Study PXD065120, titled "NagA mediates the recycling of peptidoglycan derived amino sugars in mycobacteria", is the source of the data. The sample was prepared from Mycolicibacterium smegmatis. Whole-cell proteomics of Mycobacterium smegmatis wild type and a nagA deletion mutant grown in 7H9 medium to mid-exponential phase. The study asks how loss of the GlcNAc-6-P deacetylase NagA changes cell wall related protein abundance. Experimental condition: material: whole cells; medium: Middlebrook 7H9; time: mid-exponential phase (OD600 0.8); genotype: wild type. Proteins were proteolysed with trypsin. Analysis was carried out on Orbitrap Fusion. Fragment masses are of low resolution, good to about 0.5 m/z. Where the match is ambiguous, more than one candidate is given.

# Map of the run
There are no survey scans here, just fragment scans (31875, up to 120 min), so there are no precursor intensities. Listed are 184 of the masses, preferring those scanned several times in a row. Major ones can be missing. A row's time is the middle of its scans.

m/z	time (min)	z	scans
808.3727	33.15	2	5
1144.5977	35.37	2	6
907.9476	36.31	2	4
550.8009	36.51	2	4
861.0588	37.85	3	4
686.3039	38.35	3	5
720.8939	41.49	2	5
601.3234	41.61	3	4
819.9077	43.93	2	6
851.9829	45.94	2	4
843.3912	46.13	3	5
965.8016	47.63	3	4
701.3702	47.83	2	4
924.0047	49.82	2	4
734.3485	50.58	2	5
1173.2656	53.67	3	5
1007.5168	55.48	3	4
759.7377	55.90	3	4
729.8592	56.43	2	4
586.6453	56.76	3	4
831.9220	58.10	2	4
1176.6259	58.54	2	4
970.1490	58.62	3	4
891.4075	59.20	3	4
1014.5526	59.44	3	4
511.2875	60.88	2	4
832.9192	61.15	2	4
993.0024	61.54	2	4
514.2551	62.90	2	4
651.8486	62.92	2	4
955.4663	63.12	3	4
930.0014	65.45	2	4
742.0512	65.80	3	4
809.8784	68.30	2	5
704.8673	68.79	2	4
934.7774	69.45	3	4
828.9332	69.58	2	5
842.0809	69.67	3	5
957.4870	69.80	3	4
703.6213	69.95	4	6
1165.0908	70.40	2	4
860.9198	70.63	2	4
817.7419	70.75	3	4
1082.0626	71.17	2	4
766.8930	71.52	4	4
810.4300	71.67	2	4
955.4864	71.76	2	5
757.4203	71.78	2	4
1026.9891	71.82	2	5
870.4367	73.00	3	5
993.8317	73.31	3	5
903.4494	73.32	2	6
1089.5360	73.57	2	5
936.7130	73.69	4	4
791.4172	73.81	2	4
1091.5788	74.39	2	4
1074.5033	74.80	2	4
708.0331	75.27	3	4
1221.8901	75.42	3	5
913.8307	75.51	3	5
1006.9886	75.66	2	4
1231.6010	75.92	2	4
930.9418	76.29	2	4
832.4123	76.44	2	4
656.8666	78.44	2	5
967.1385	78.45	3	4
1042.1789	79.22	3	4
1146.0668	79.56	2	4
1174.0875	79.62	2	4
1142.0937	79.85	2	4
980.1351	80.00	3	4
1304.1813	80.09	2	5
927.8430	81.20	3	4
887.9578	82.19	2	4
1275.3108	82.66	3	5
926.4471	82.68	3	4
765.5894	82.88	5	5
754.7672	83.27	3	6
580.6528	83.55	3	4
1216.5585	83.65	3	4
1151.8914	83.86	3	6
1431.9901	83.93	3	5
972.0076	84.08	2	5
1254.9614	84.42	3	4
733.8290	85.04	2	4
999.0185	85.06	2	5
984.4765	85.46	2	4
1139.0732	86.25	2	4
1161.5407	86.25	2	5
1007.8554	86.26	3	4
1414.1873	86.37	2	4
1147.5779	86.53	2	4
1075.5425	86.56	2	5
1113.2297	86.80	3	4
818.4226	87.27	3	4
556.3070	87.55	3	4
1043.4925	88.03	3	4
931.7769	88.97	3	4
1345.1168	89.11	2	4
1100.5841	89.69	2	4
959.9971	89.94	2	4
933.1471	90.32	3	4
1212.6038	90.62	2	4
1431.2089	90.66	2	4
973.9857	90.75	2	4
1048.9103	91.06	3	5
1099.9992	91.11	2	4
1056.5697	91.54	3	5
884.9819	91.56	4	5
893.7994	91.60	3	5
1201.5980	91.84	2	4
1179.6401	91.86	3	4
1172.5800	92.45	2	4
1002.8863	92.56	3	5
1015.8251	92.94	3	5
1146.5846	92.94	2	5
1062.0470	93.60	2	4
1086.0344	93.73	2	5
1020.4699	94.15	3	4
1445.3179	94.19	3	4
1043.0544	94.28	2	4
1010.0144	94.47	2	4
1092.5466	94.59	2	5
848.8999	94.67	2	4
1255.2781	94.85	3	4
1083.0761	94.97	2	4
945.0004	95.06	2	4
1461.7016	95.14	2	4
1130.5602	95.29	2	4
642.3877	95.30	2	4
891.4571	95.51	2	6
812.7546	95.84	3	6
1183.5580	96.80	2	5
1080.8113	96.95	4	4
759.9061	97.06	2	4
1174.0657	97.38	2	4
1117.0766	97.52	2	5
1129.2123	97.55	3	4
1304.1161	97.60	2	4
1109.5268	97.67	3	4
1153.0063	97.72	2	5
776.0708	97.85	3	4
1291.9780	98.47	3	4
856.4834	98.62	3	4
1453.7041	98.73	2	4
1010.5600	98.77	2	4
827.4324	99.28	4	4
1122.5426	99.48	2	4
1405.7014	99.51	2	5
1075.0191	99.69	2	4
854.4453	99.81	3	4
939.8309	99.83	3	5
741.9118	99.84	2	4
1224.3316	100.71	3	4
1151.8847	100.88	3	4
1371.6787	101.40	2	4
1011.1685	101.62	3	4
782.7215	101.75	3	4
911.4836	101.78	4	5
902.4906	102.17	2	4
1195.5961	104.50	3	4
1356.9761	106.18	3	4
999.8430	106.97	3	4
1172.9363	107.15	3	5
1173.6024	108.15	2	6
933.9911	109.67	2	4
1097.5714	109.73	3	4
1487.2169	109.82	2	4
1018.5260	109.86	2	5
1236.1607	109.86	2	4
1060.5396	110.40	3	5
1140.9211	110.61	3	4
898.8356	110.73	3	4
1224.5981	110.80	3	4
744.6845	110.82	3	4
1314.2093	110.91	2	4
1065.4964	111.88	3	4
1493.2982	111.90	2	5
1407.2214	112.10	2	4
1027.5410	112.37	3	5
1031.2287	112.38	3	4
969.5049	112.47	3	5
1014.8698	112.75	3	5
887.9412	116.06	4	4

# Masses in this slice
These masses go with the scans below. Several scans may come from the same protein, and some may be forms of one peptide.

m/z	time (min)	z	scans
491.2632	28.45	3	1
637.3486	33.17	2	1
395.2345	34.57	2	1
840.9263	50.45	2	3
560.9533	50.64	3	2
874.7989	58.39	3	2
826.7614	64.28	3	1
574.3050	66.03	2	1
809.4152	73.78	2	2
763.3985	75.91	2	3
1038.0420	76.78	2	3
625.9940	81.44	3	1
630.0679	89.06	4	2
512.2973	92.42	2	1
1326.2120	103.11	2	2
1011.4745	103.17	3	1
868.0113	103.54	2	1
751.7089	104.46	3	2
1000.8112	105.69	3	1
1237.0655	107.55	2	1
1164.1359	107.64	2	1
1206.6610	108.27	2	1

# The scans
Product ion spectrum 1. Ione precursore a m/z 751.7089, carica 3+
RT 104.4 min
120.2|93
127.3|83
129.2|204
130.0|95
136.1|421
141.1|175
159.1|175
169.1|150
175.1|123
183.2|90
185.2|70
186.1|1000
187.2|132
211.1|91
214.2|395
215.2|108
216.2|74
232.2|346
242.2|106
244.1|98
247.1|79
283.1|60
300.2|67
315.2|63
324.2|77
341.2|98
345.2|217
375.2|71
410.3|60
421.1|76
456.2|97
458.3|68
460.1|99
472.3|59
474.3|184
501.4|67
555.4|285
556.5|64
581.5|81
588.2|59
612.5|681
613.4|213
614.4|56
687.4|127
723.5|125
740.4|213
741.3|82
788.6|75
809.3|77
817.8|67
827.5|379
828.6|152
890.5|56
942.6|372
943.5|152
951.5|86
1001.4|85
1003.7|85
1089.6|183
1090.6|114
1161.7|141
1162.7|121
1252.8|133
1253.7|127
Match: NVMDKVWQYFDSQGPLIGR 0.99
Labelled peaks:
imm(F) 120.2
imm(Y) 136.1
imm(W) 159.1
y1 175.1
a2 186.1
b2 214.2
y2 232.2
b3 or y3 345.2
y4 458.3
b4 460.1
b8^2 501.4
y5 555.4
y5 isotope 556.5
b5 588.2
y6 612.5
y6 isotope 613.4
b6 687.4
y7-NH3 723.5
y7 740.4
y7 isotope 741.3
y8 827.5
y8 isotope 828.6
y9 942.6
y9 isotope 943.5
b8 1001.4
y10 1089.6
y10 isotope 1090.6
y11 1252.8
y11 isotope 1253.7

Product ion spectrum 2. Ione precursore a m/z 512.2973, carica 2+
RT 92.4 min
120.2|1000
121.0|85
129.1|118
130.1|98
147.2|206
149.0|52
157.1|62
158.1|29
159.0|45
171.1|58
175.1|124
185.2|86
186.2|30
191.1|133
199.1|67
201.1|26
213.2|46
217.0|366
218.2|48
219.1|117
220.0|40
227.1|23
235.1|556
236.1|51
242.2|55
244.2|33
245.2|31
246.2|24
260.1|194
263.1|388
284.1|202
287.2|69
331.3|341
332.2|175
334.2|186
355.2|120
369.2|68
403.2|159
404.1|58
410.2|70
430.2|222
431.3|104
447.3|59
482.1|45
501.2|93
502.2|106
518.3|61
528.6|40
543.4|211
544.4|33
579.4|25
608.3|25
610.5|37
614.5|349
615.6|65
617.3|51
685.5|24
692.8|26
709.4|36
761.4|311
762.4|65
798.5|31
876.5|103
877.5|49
Match: FDFALVALK 0.99
Labelled peaks:
y1-H2O 129.1
y1 147.2
a2 235.1
y2-H2O 242.2
y2 260.1
b2 263.1
y3 331.3
b3 410.2
y4 430.2
y5 543.4
y5 isotope 544.4
y6 614.5
y6 isotope 615.6
y7 761.4
y7 isotope 762.4
y8 876.5
b8 877.5

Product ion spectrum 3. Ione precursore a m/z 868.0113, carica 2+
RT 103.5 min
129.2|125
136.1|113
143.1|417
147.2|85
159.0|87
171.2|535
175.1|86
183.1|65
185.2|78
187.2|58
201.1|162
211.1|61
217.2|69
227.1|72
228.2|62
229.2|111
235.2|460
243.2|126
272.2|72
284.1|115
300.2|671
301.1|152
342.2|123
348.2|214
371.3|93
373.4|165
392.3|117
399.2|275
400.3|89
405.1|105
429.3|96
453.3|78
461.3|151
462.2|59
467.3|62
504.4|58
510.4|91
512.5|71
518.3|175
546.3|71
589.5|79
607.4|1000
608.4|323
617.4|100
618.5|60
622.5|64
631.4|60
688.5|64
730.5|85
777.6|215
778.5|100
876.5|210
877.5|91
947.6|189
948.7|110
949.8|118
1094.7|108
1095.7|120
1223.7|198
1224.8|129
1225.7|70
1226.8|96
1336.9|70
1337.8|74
Match: GIEVIEFAVGIPHLLK 0.99
Labelled peaks:
y1-H2O 129.2
a2 143.1
y1 147.2
b2 171.2
y2-NH3 243.2
a3 272.2
b3 300.2
a4 371.3
y3 373.4
b4 399.2
b4 isotope 400.3
y4 510.4
b5 512.5
y5-H2O 589.5
y5 607.4
y5 isotope 608.4
y7 777.6
y7 isotope 778.5
y8 876.5
y8 isotope 877.5
y9 947.6
y9 isotope 948.7
y10 1094.7
y11 1223.7
y11 isotope 1224.8
b12 1225.7
y12 1336.9

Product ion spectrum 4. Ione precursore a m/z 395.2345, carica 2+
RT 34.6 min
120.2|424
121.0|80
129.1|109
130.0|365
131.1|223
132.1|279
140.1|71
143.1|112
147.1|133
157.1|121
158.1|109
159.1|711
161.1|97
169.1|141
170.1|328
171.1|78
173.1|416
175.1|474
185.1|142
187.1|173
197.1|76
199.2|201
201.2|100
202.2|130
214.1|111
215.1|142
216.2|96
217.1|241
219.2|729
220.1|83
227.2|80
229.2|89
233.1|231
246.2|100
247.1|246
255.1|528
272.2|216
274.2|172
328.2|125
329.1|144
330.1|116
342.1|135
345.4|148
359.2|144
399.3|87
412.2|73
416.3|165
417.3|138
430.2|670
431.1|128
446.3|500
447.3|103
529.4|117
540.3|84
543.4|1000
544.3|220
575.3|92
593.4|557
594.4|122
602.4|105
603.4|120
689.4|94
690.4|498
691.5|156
Match: VFLASPR 0.98
Labelled peaks:
imm(F) 120.2
y1-H2O 157.1
y1 175.1
a2 219.2
b2-H2O 229.2
b2 247.1
y2 or y5^2 272.2
y3 359.2
y4-H2O 412.2
y4 430.2
y4 isotope 431.1
y5 543.4
y5 isotope 544.3
y6 690.4
y6 isotope 691.5

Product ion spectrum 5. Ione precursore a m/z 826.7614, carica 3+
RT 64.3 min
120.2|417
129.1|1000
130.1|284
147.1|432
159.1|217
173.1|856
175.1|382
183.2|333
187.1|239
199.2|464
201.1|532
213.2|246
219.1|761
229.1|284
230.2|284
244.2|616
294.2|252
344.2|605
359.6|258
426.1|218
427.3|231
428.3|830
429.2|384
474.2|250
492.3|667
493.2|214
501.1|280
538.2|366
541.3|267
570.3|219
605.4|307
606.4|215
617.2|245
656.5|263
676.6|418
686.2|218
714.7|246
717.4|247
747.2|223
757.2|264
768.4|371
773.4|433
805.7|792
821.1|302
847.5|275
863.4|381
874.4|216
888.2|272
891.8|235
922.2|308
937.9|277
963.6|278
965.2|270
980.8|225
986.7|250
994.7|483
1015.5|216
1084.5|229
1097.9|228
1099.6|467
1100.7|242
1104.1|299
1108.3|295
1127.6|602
Match: TVTERWPSGIKDGAEFVIPTM(+15.99)K 0.99
Labelled peaks:
imm(F) 120.2
y1-H2O 129.1
y1 147.1
imm(W) 159.1
a2 173.1
b2 201.1
y2 294.2
y4-H2O 474.2
y4 492.3
y4 isotope 493.2
b5-NH3 570.3
y5 605.4
y12^2 676.6
b12^2 686.2
b13^2 714.7
b6 773.4
precursor-H2O^3 821.1
b16^2 888.2
y8-NH3 963.6
y18-H2O^2 1015.5
b10 1127.6

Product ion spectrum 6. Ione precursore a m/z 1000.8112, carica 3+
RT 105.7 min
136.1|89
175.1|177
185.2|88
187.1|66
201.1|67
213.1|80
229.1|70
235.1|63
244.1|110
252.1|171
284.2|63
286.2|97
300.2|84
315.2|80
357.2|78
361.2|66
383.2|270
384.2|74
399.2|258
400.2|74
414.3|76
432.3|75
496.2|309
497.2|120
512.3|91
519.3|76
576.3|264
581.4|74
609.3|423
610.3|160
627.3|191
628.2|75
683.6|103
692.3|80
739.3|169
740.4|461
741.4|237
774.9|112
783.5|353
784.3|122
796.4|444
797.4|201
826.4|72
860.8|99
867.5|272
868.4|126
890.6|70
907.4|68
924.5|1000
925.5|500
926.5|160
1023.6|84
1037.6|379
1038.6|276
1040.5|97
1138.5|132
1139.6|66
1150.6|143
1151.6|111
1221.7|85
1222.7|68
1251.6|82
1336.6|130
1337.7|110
Match: NHMIIMPDADLDQAVDALIGAGYGSAGER 0.99
Labelled peaks:
imm(Y) 136.1
y1 175.1
b2-NH3 235.1
b2 252.1
y2-H2O 286.2
y3 361.2
b3 383.2
b3 isotope 384.2
y4-H2O 414.3
y4 432.3
b4 496.2
b4 isotope 497.2
b9^2 512.3
y5 519.3
y6 576.3
a5 581.4
b5 609.3
b5 isotope 610.3
y7 739.3
b6 740.4
b6 isotope 741.4
b14^2 783.5
y8 796.4
y8 isotope 797.4
y9 867.5
y9 isotope 868.4
b16^2 890.6
y10-NH3 907.4
y10 924.5
y10 isotope 925.5
b9 1023.6
y11 1037.6
y11 isotope 1038.6
b10 1138.5
b10 isotope 1139.6
y12 1150.6
y12 isotope 1151.6
y13 1221.7
y13 isotope 1222.7
b11 1251.6
y14 1336.6
y14 isotope 1337.7

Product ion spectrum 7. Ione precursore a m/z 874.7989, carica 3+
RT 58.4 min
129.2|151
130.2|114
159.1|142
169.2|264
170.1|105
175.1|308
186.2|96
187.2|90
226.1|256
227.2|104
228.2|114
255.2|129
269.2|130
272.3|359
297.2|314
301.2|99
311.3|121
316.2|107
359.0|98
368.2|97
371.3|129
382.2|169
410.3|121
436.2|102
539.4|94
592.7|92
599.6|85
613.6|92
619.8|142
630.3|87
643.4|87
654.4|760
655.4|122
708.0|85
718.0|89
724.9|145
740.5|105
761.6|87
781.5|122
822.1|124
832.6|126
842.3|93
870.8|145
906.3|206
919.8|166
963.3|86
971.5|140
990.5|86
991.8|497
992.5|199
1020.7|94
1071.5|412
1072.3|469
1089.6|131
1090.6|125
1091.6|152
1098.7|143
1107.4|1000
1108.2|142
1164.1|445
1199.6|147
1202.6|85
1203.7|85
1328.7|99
Match: AGPALAC(+57.02)GNAFILKPSERDPSVPVR 0.99
Labelled peaks:
b2 129.2
y1 175.1
y3^2 186.2
b3 226.1
a4 269.2
b4 297.2
y3 371.3
b5 410.3
y5-H2O 539.4
y11^2 or b13-H2O^2 619.8
y6 654.4
y6 isotope 655.4
y13^2 740.5
y15^2 870.8
y16^2 906.3
y17^2 963.3
y18^2 991.8
y19^2 1071.5
y20^2 1107.4

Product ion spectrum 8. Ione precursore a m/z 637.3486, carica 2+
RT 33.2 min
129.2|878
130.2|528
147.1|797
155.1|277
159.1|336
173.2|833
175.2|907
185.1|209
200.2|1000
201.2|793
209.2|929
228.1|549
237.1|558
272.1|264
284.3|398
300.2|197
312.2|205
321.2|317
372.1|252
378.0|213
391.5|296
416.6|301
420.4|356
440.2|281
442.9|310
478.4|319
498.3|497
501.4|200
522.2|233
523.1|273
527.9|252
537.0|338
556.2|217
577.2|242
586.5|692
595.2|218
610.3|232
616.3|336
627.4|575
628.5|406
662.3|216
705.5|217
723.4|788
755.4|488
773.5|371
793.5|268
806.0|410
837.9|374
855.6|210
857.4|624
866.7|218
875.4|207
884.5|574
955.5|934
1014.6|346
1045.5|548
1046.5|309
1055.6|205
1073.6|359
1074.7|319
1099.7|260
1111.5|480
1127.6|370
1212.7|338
Relative to scan 5, the neutral mass is about 1204.58 Da lighter. Recurring here: that scan's b6, b10 and y1.
Match: TVTERWPSGIK 0.99
Labelled peaks:
y1-H2O 129.2
y1 147.1
imm(W) 159.1
a2 173.2
b3-H2O 284.3
y3-NH3 300.2
y5 501.4
b6 773.5
b9 1014.6
y9-H2O 1055.6
y9 1073.6
a10 1099.7
b10 1127.6

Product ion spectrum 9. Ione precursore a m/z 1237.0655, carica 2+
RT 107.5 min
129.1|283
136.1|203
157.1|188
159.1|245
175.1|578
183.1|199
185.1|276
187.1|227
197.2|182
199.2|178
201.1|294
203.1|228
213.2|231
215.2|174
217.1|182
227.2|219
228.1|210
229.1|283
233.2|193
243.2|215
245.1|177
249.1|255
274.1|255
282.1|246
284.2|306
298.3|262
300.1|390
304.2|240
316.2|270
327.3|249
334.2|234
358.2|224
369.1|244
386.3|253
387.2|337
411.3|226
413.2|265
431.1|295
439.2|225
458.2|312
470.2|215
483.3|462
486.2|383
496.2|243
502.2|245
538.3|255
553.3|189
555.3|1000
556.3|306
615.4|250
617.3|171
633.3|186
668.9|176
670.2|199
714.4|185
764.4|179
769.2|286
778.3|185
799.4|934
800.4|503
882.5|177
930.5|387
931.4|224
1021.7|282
Match: LDTTMAFTPFSEAMMPFPPADR 0.90
Labelled peaks:
y1-H2O 157.1
y1 175.1
a2 201.1
b2 229.1
b4-H2O 413.2
b4 431.1
y4 458.2
y5-NH3 538.3
y5 555.3
y5 isotope 556.3
b6-H2O 615.4
b6 633.3
y7 799.4
y7 isotope 800.4
y8 930.5
y8 isotope 931.4

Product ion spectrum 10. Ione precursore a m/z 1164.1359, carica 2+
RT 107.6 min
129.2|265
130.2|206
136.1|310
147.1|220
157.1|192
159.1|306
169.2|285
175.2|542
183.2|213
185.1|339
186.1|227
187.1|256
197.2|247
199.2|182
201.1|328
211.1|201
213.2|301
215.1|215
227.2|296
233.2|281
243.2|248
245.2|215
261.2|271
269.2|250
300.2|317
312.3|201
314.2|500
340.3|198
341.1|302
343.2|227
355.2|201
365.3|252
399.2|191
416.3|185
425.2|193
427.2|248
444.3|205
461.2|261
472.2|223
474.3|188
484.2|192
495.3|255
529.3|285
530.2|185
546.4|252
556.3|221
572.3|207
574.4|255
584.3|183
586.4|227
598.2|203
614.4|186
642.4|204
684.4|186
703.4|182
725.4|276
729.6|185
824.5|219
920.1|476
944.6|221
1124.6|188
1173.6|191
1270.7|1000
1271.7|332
Match: LAELFIEAGLPPGVFQVVQGDK 0.90
Labelled peaks:
y1-H2O 129.2
y1 147.1
a2 157.1
b2 185.1
b3 314.2
a4 399.2
b4 427.2
y5-NH3 529.3
y5 546.4
b5-H2O 556.3
b5 574.4
b9 944.6
y11 1173.6
y12 1270.7
y12 isotope 1271.7

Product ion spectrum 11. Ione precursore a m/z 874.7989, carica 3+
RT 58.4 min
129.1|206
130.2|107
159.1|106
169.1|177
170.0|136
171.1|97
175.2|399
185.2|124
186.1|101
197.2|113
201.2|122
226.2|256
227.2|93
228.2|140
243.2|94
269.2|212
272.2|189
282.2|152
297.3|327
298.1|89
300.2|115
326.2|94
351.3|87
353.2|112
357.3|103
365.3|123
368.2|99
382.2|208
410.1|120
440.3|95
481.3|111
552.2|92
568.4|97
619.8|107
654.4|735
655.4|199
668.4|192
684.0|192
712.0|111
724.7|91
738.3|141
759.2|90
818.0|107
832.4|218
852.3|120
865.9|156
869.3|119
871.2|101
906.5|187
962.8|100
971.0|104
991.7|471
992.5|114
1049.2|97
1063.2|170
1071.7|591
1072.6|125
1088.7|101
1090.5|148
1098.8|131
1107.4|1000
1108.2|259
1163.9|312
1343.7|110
The same precursor as scan 7 and at about the same time. Recurring here: scan 7's b2, b3, b4, y1, y6, y18^2, y19^2 and y20^2.
Match: AGPALAC(+57.02)GNAFILKPSERDPSVPVR 0.99
Labelled peaks:
b2 129.1
y1 175.2
b3 226.2
a4 269.2
b4 297.3
a5 382.2
b6 481.3
y11^2 or b13-H2O^2 619.8
y6 654.4
y6 isotope 655.4
y12^2 or b14-H2O^2 684.0
y23^3 832.4
y18^2 991.7
y19^2 1071.7
y20^2 1107.4
y21^2 1163.9

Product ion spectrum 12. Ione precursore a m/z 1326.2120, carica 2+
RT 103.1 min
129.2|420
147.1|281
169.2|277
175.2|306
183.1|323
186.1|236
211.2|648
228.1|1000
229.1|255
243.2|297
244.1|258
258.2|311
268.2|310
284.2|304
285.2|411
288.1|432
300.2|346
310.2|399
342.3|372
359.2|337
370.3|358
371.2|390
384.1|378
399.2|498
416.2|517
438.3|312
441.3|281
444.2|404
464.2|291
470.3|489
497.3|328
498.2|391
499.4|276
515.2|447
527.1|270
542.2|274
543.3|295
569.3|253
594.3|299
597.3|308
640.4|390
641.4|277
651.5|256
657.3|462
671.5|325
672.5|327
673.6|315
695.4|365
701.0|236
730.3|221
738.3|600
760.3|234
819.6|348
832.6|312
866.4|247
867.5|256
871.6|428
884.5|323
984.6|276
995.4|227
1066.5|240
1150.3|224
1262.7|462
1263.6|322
Match: VQVGMVGVNVPIPVPVAYHTFGGWK 0.98
Labelled peaks:
y1-H2O 129.2
y1 147.1
b2-NH3 211.2
b2 228.1
b3-NH3 310.2
b4 384.1
b5-H2O 497.3
b5-NH3 498.2
b5 515.2
y5 594.3
b6-NH3 597.3
b7 671.5
y6 695.4
y13^2 730.3
y7 832.6
b9-H2O 866.4
b9-NH3 867.5
b9 884.5
y8 995.4
y9 1066.5
y11 1262.7
y11 isotope 1263.6

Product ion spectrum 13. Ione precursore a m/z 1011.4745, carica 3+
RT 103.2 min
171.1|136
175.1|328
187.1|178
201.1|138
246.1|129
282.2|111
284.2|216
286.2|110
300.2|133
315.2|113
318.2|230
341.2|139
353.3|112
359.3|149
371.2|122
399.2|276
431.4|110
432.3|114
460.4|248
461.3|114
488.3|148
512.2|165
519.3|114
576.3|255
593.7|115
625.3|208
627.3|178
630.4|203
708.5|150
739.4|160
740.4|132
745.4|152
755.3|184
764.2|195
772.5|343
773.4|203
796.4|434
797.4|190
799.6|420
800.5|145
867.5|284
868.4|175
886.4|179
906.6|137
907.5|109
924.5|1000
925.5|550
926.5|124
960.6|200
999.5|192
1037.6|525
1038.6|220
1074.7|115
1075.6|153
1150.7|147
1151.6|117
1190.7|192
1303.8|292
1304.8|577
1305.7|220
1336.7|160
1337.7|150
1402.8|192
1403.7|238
Compared with scan 6, the neutral mass is about 31.99 Da heavier. Recurring here: that scan's y5, y6, y7, y8, y9, y10, y11 and y12. Shifted by that mass, divided by the ion's charge: scan 6's b6 to 772.5, b14^2 to 799.6, b16^2 to 906.6.
Match: NHM(+15.99)IIM(+15.99)PDADLDQAVDALIGAGYGSAGER 0.99
Labelled peaks:
y1 175.1
y2-H2O 286.2
a3 371.2
b3 399.2
y4 432.3
b4 512.2
y5 519.3
y6 576.3
b5 625.3
y7 739.4
b13^2 764.2
b6 772.5
b6 isotope 773.4
y8 796.4
y8 isotope 797.4
b14^2 799.6
y9 867.5
y9 isotope 868.4
b16^2 906.6
y10 924.5
y10 isotope 925.5
y11 1037.6
y11 isotope 1038.6
b20-H2O^2 1074.7
y12 1150.7
y12 isotope 1151.6
y14 or b26^2 1336.7

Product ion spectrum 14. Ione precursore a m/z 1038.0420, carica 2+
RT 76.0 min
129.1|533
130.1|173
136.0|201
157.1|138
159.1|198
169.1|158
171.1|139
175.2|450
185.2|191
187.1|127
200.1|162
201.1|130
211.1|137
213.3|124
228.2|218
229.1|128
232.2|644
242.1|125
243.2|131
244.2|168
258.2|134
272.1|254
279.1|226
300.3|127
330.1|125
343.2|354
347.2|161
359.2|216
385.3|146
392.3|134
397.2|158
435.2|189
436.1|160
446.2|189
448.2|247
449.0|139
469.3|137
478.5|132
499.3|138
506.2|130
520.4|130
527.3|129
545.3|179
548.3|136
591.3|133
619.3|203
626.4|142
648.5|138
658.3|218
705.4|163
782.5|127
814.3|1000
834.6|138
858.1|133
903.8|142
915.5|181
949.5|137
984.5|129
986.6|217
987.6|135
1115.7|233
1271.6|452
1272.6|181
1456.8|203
Match: VKDYIGQGVEAGAELVVDGR 0.99
Labelled peaks:
imm(Y) 136.0
y1-H2O 157.1
y1 175.2
a2 200.1
b2-NH3 211.1
b2 228.2
y2 232.2
y3-NH3 330.1
b3 343.2
y3 347.2
y4 446.2
b4 506.2
y5-H2O 527.3
y5 545.3
a5 591.3
b5 619.3
a6 648.5
y6 or b6-H2O 658.3
y9 915.5
y10 986.6
y10 isotope 987.6
y11 1115.7
y13 1271.6
y13 isotope 1272.6
y15 1456.8

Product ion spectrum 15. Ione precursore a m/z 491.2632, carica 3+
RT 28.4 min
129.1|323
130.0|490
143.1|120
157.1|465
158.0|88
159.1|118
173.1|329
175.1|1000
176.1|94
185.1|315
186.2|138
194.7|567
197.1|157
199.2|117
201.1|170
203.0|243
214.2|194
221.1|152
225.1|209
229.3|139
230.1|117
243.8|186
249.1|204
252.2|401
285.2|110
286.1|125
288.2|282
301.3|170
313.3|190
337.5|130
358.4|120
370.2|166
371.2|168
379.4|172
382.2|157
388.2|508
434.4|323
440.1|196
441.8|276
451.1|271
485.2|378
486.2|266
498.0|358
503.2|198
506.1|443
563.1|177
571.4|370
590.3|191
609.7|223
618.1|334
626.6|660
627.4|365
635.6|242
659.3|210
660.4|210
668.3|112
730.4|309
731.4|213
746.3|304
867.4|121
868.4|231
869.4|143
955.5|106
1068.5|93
Match: TTQIQHFIN(+0.98)GRR 0.99
Labelled peaks:
y1-H2O 157.1
y1 175.1
b2-H2O 185.1
y3^2 194.7
b2 203.0
y4^2 252.2
y2-H2O or b3-H2O 313.3
y3-H2O 370.2
y3-NH3 371.2
y6^2 382.2
y3 388.2
y7^2 451.1
y4 503.2
y9^2 or b10^2 571.4
y10^2 635.6

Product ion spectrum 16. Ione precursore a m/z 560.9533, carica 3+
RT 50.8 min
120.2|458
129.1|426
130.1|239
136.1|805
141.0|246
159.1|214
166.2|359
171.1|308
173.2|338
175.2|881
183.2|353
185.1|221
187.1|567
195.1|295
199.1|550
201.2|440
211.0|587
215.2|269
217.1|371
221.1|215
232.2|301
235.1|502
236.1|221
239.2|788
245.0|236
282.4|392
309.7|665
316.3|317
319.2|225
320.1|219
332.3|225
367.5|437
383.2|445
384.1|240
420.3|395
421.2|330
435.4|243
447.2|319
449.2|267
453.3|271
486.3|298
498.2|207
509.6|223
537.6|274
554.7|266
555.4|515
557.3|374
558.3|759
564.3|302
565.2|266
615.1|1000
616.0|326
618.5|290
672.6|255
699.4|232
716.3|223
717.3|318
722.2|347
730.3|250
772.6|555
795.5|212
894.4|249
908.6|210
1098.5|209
Match: HTVDLPGIDDTWRR 0.99
Labelled peaks:
b2^2 120.2
imm(W) 159.1
y2^2 166.2
y1 175.2
a2 211.0
b2-H2O 221.1
b2 239.2
b6^2 332.3
b4 453.3
y9^2 558.3
y10^2 615.1
y4 618.5
y11^2 672.6
y5-NH3 716.3
y12^2 722.2
y13^2 772.6
y9-NH3 1098.5

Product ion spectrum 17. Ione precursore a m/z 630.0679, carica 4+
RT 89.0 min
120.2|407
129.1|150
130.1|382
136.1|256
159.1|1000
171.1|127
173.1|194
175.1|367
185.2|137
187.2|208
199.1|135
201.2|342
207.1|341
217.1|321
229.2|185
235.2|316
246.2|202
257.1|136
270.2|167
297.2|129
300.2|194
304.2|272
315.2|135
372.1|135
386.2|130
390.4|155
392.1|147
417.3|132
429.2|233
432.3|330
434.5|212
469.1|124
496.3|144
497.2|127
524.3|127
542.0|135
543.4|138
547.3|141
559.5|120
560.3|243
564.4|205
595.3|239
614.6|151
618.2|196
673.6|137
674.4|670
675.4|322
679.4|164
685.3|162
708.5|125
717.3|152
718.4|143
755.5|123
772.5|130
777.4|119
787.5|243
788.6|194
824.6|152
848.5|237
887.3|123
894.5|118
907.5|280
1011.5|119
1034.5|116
Match: FSSLVYPHKPDMAAWLNQWAR 0.90
Labelled peaks:
imm(F) 120.2
imm(Y) 136.1
imm(W) 159.1
y1 175.1
a2 207.1
y2-NH3 229.2
b2 235.2
y2 246.2
b3-H2O 304.2
y3 432.3
y4-NH3 543.4
y4 560.3
y5 674.4
y5 isotope 675.4
b6-H2O 679.4
y6 787.5
b18-H2O^2 1034.5

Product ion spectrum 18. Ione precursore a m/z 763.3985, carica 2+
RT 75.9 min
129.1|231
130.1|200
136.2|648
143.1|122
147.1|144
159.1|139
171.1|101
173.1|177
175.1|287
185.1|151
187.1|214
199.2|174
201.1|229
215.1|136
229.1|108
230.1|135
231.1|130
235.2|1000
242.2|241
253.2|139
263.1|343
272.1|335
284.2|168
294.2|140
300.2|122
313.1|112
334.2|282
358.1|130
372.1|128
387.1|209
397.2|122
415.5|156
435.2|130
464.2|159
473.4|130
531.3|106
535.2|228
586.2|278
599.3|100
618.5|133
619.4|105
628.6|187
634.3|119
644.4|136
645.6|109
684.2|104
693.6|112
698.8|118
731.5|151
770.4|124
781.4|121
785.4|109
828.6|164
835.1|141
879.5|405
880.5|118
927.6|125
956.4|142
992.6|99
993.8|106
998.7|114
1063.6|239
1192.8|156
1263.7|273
Match: YVAEAIDAGTQIFK 0.99
Labelled peaks:
y1-H2O 129.1
y1 147.1
a2 235.2
b2 263.1
y2 294.2
b3 334.2
a4 435.2
y4 535.2
y6 693.6
y8 879.5
y8 isotope 880.5
y9 992.6
y10 1063.6
y11 1192.8
y12 1263.7

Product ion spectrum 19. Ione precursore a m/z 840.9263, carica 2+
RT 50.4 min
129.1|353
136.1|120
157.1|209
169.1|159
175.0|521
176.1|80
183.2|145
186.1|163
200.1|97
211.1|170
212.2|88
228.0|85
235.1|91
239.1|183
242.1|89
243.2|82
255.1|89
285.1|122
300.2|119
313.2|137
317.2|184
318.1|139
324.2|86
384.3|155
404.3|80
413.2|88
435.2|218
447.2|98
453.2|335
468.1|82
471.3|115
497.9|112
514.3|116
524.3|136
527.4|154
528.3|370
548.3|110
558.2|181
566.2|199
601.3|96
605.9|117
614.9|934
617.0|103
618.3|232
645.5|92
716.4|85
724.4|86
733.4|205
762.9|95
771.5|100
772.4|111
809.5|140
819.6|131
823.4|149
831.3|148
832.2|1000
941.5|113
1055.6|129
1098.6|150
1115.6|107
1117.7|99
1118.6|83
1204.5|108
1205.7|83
The same neutral mass as scan 16, at another charge and at about the same time. Recurring here: that scan's b2, b4, y1, y4, y9^2, y10^2 and y13^2.
Match: HTVDLPGIDDTWRR 0.99
Labelled peaks:
y1-H2O 157.1
y1 175.0
a2 211.1
b2 239.1
y2-H2O 313.2
b4-H2O 435.2
b4 453.2
b5-H2O 548.3
y9^2 558.2
b5 566.2
y4-NH3 601.3
y10^2 614.9
y4 618.3
y5 733.4
y13^2 772.4
precursor-H2O^2 832.2
y9 1115.6

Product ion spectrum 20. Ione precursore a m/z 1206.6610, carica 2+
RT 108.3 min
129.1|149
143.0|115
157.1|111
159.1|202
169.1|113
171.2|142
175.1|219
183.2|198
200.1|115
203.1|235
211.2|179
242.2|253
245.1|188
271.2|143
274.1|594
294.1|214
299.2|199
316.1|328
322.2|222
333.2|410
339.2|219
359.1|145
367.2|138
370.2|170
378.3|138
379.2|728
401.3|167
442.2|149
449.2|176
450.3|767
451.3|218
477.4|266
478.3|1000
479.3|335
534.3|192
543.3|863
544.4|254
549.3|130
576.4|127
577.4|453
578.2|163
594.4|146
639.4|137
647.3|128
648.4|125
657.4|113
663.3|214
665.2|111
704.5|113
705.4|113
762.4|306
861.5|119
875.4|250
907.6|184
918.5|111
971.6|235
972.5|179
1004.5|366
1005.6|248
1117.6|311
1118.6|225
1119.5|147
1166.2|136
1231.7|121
Match: QPLGVVAGITPFNFPAM(+15.99)IPLWK 0.90
Labelled peaks:
y1-H2O 129.1
imm(W) 159.1
y2-NH3 316.1
b3-NH3 322.2
y2 333.2
b3 339.2
b4-H2O 378.3
b4-NH3 379.2
b5-H2O 477.4
b5-NH3 478.3
b5-NH3 isotope 479.3
y4 543.3
y4 isotope 544.4
b6-H2O 576.4
b6-NH3 577.4
b6-NH3 isotope 578.2
b6 594.4
y5-NH3 639.4
b7-H2O 647.3
b8-NH3 705.4
b10-H2O 918.5
y8 971.6
y8 isotope 972.5

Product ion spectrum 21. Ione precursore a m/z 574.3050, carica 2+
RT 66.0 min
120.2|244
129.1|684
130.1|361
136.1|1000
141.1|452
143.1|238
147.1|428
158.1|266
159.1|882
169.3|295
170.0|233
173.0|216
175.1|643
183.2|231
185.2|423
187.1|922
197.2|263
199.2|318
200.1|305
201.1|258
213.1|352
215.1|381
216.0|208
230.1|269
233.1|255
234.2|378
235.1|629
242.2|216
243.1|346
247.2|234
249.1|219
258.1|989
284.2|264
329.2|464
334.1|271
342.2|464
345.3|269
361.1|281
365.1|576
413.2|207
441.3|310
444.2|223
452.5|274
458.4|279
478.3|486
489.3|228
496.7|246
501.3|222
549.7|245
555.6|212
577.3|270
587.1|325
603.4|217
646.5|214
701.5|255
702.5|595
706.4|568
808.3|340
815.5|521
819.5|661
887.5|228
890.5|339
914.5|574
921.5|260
Match: ADAAIEVLMSK 0.99
Labelled peaks:
y1-H2O 129.1
y1 147.1
a2 159.1
b2 187.1
a3 230.1
y2 234.2
b3 258.1
b4 329.2
y3 365.1
y4 478.3
y5 577.3
y6 706.4
y7 819.5
y8 890.5
b9 914.5

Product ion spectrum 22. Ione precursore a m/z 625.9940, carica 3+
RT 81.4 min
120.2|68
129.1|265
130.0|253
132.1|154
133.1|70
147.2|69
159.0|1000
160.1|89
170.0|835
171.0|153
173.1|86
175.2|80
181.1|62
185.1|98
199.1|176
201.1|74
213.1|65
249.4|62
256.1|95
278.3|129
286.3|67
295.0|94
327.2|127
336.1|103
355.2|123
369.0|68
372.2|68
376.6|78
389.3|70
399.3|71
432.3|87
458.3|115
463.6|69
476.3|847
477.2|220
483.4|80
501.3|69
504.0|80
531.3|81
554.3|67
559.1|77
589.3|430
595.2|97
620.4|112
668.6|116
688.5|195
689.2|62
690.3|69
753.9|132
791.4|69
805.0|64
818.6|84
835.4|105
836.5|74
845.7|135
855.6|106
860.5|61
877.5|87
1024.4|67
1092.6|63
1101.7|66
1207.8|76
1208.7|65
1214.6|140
Match: WPSGIKDGAEFVIPTMK 0.99
Labelled peaks:
imm(F) 120.2
y1-H2O 129.1
y1 147.2
imm(W) 159.0
a2 256.1
y2 278.3
y4-H2O 458.3
y4 476.3
y4 isotope 477.2
y5 589.3
b11^2 or y11-H2O^2 595.2
precursor-H2O^3 620.4
y12^2 668.6
y6 688.5
y14^2 753.9
y7 835.4
y16^2 845.7
y10 1092.6
y11 1207.8
y11 isotope 1208.7

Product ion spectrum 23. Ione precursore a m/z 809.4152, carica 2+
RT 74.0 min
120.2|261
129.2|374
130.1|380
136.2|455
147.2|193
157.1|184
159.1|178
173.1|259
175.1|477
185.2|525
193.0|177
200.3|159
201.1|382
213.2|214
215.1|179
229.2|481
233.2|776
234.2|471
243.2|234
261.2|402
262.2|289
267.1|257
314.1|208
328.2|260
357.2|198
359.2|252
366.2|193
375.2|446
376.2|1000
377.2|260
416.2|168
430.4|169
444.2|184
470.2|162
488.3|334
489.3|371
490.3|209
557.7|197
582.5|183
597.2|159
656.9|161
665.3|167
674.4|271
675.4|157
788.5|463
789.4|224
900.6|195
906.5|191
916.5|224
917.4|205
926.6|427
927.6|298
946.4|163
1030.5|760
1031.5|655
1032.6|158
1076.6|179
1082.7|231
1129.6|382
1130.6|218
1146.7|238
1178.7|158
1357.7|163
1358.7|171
Match: FIDLVNQNADELAR 0.99
Labelled peaks:
y1-H2O 157.1
y1 175.1
y2-NH3 229.2
a2 233.2
b2-H2O 243.2
b2 261.2
y3 359.2
b3 376.2
b3 isotope 377.2
y4-H2O 470.2
y4 488.3
b4 489.3
y6 or a6 674.4
y7 788.5
y7 isotope 789.4
y8 916.5
y9 1030.5
y10 1129.6
b10 1130.6
y12 1357.7
y12 isotope 1358.7

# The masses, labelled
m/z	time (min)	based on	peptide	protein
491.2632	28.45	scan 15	TTQIQHFIN(+0.98)GRR	mmsA
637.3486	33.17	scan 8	TVTERWPSGIK	mmsA
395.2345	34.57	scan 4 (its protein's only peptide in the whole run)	VFLASPR	Rv1174c (Q2YHI6) (rests on one peptide)
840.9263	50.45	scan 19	HTVDLPGIDDTWRR	Amidohydrolase 2 (I7FDU9)
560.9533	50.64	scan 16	HTVDLPGIDDTWRR	Amidohydrolase 2 (I7FDU9)
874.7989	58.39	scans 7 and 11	AGPALAC(+57.02)GNAFILKPSERDPSVPVR	mmsA
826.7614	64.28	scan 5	TVTERWPSGIKDGAEFVIPTM(+15.99)K	mmsA
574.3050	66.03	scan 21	ADAAIEVLMSK	panE
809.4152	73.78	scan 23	FIDLVNQNADELAR	mmsA
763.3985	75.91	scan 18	YVAEAIDAGTQIFK	Amidohydrolase 2 (I7FDU9)
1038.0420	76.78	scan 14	VKDYIGQGVEAGAELVVDGR	mmsA
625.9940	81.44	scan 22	WPSGIKDGAEFVIPTMK	mmsA
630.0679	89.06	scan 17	FSSLVYPHKPDMAAWLNQWAR	Amidohydrolase 2 (I7FDU9)
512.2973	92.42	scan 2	FDFALVALK	panE
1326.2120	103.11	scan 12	VQVGMVGVNVPIPVPVAYHTFGGWK	mmsA
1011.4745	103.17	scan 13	NHM(+15.99)IIM(+15.99)PDADLDQAVDALIGAGYGSAGER	mmsA
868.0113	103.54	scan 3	GIEVIEFAVGIPHLLK	mmsA
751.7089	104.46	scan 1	NVMDKVWQYFDSQGPLIGR	Amidohydrolase 2 (I7FDU9)
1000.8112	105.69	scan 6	NHMIIMPDADLDQAVDALIGAGYGSAGER	mmsA
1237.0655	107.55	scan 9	LDTTMAFTPFSEAMMPFPPADR	Amidohydrolase 2 (I7FDU9)
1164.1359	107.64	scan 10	LAELFIEAGLPPGVFQVVQGDK	mmsA
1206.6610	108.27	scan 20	QPLGVVAGITPFNFPAM(+15.99)IPLWK	mmsA

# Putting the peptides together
- Scans 1, 9, 16, 17, 18 and 19: 5 peptides of Amidohydrolase 2 (MSMEI_0612, I7FDU9). These scans cover residues 31-49, 74-94, 118-131, 216-237 and 266-279 of its 295 residues.
- Scans 2 and 21: 2 peptides of 2-dehydropantoate 2-reductase (panE, A0R5Z9). These scans cover residues 73-81 and 257-267 of its 340 residues.
- Scans 3, 5, 6, 7, 8, 10, 11, 12, 13, 14, 15, 20, 22 and 23: 12 peptides of methylmalonate-semialdehyde dehydrogenase (CoA acylating) (mmsA, I7F8Q0). These scans cover residues 2-13, 73-86, 106-121, 139-207, 253-281, 334-353, 438-462 and 485-506 of its 506 residues.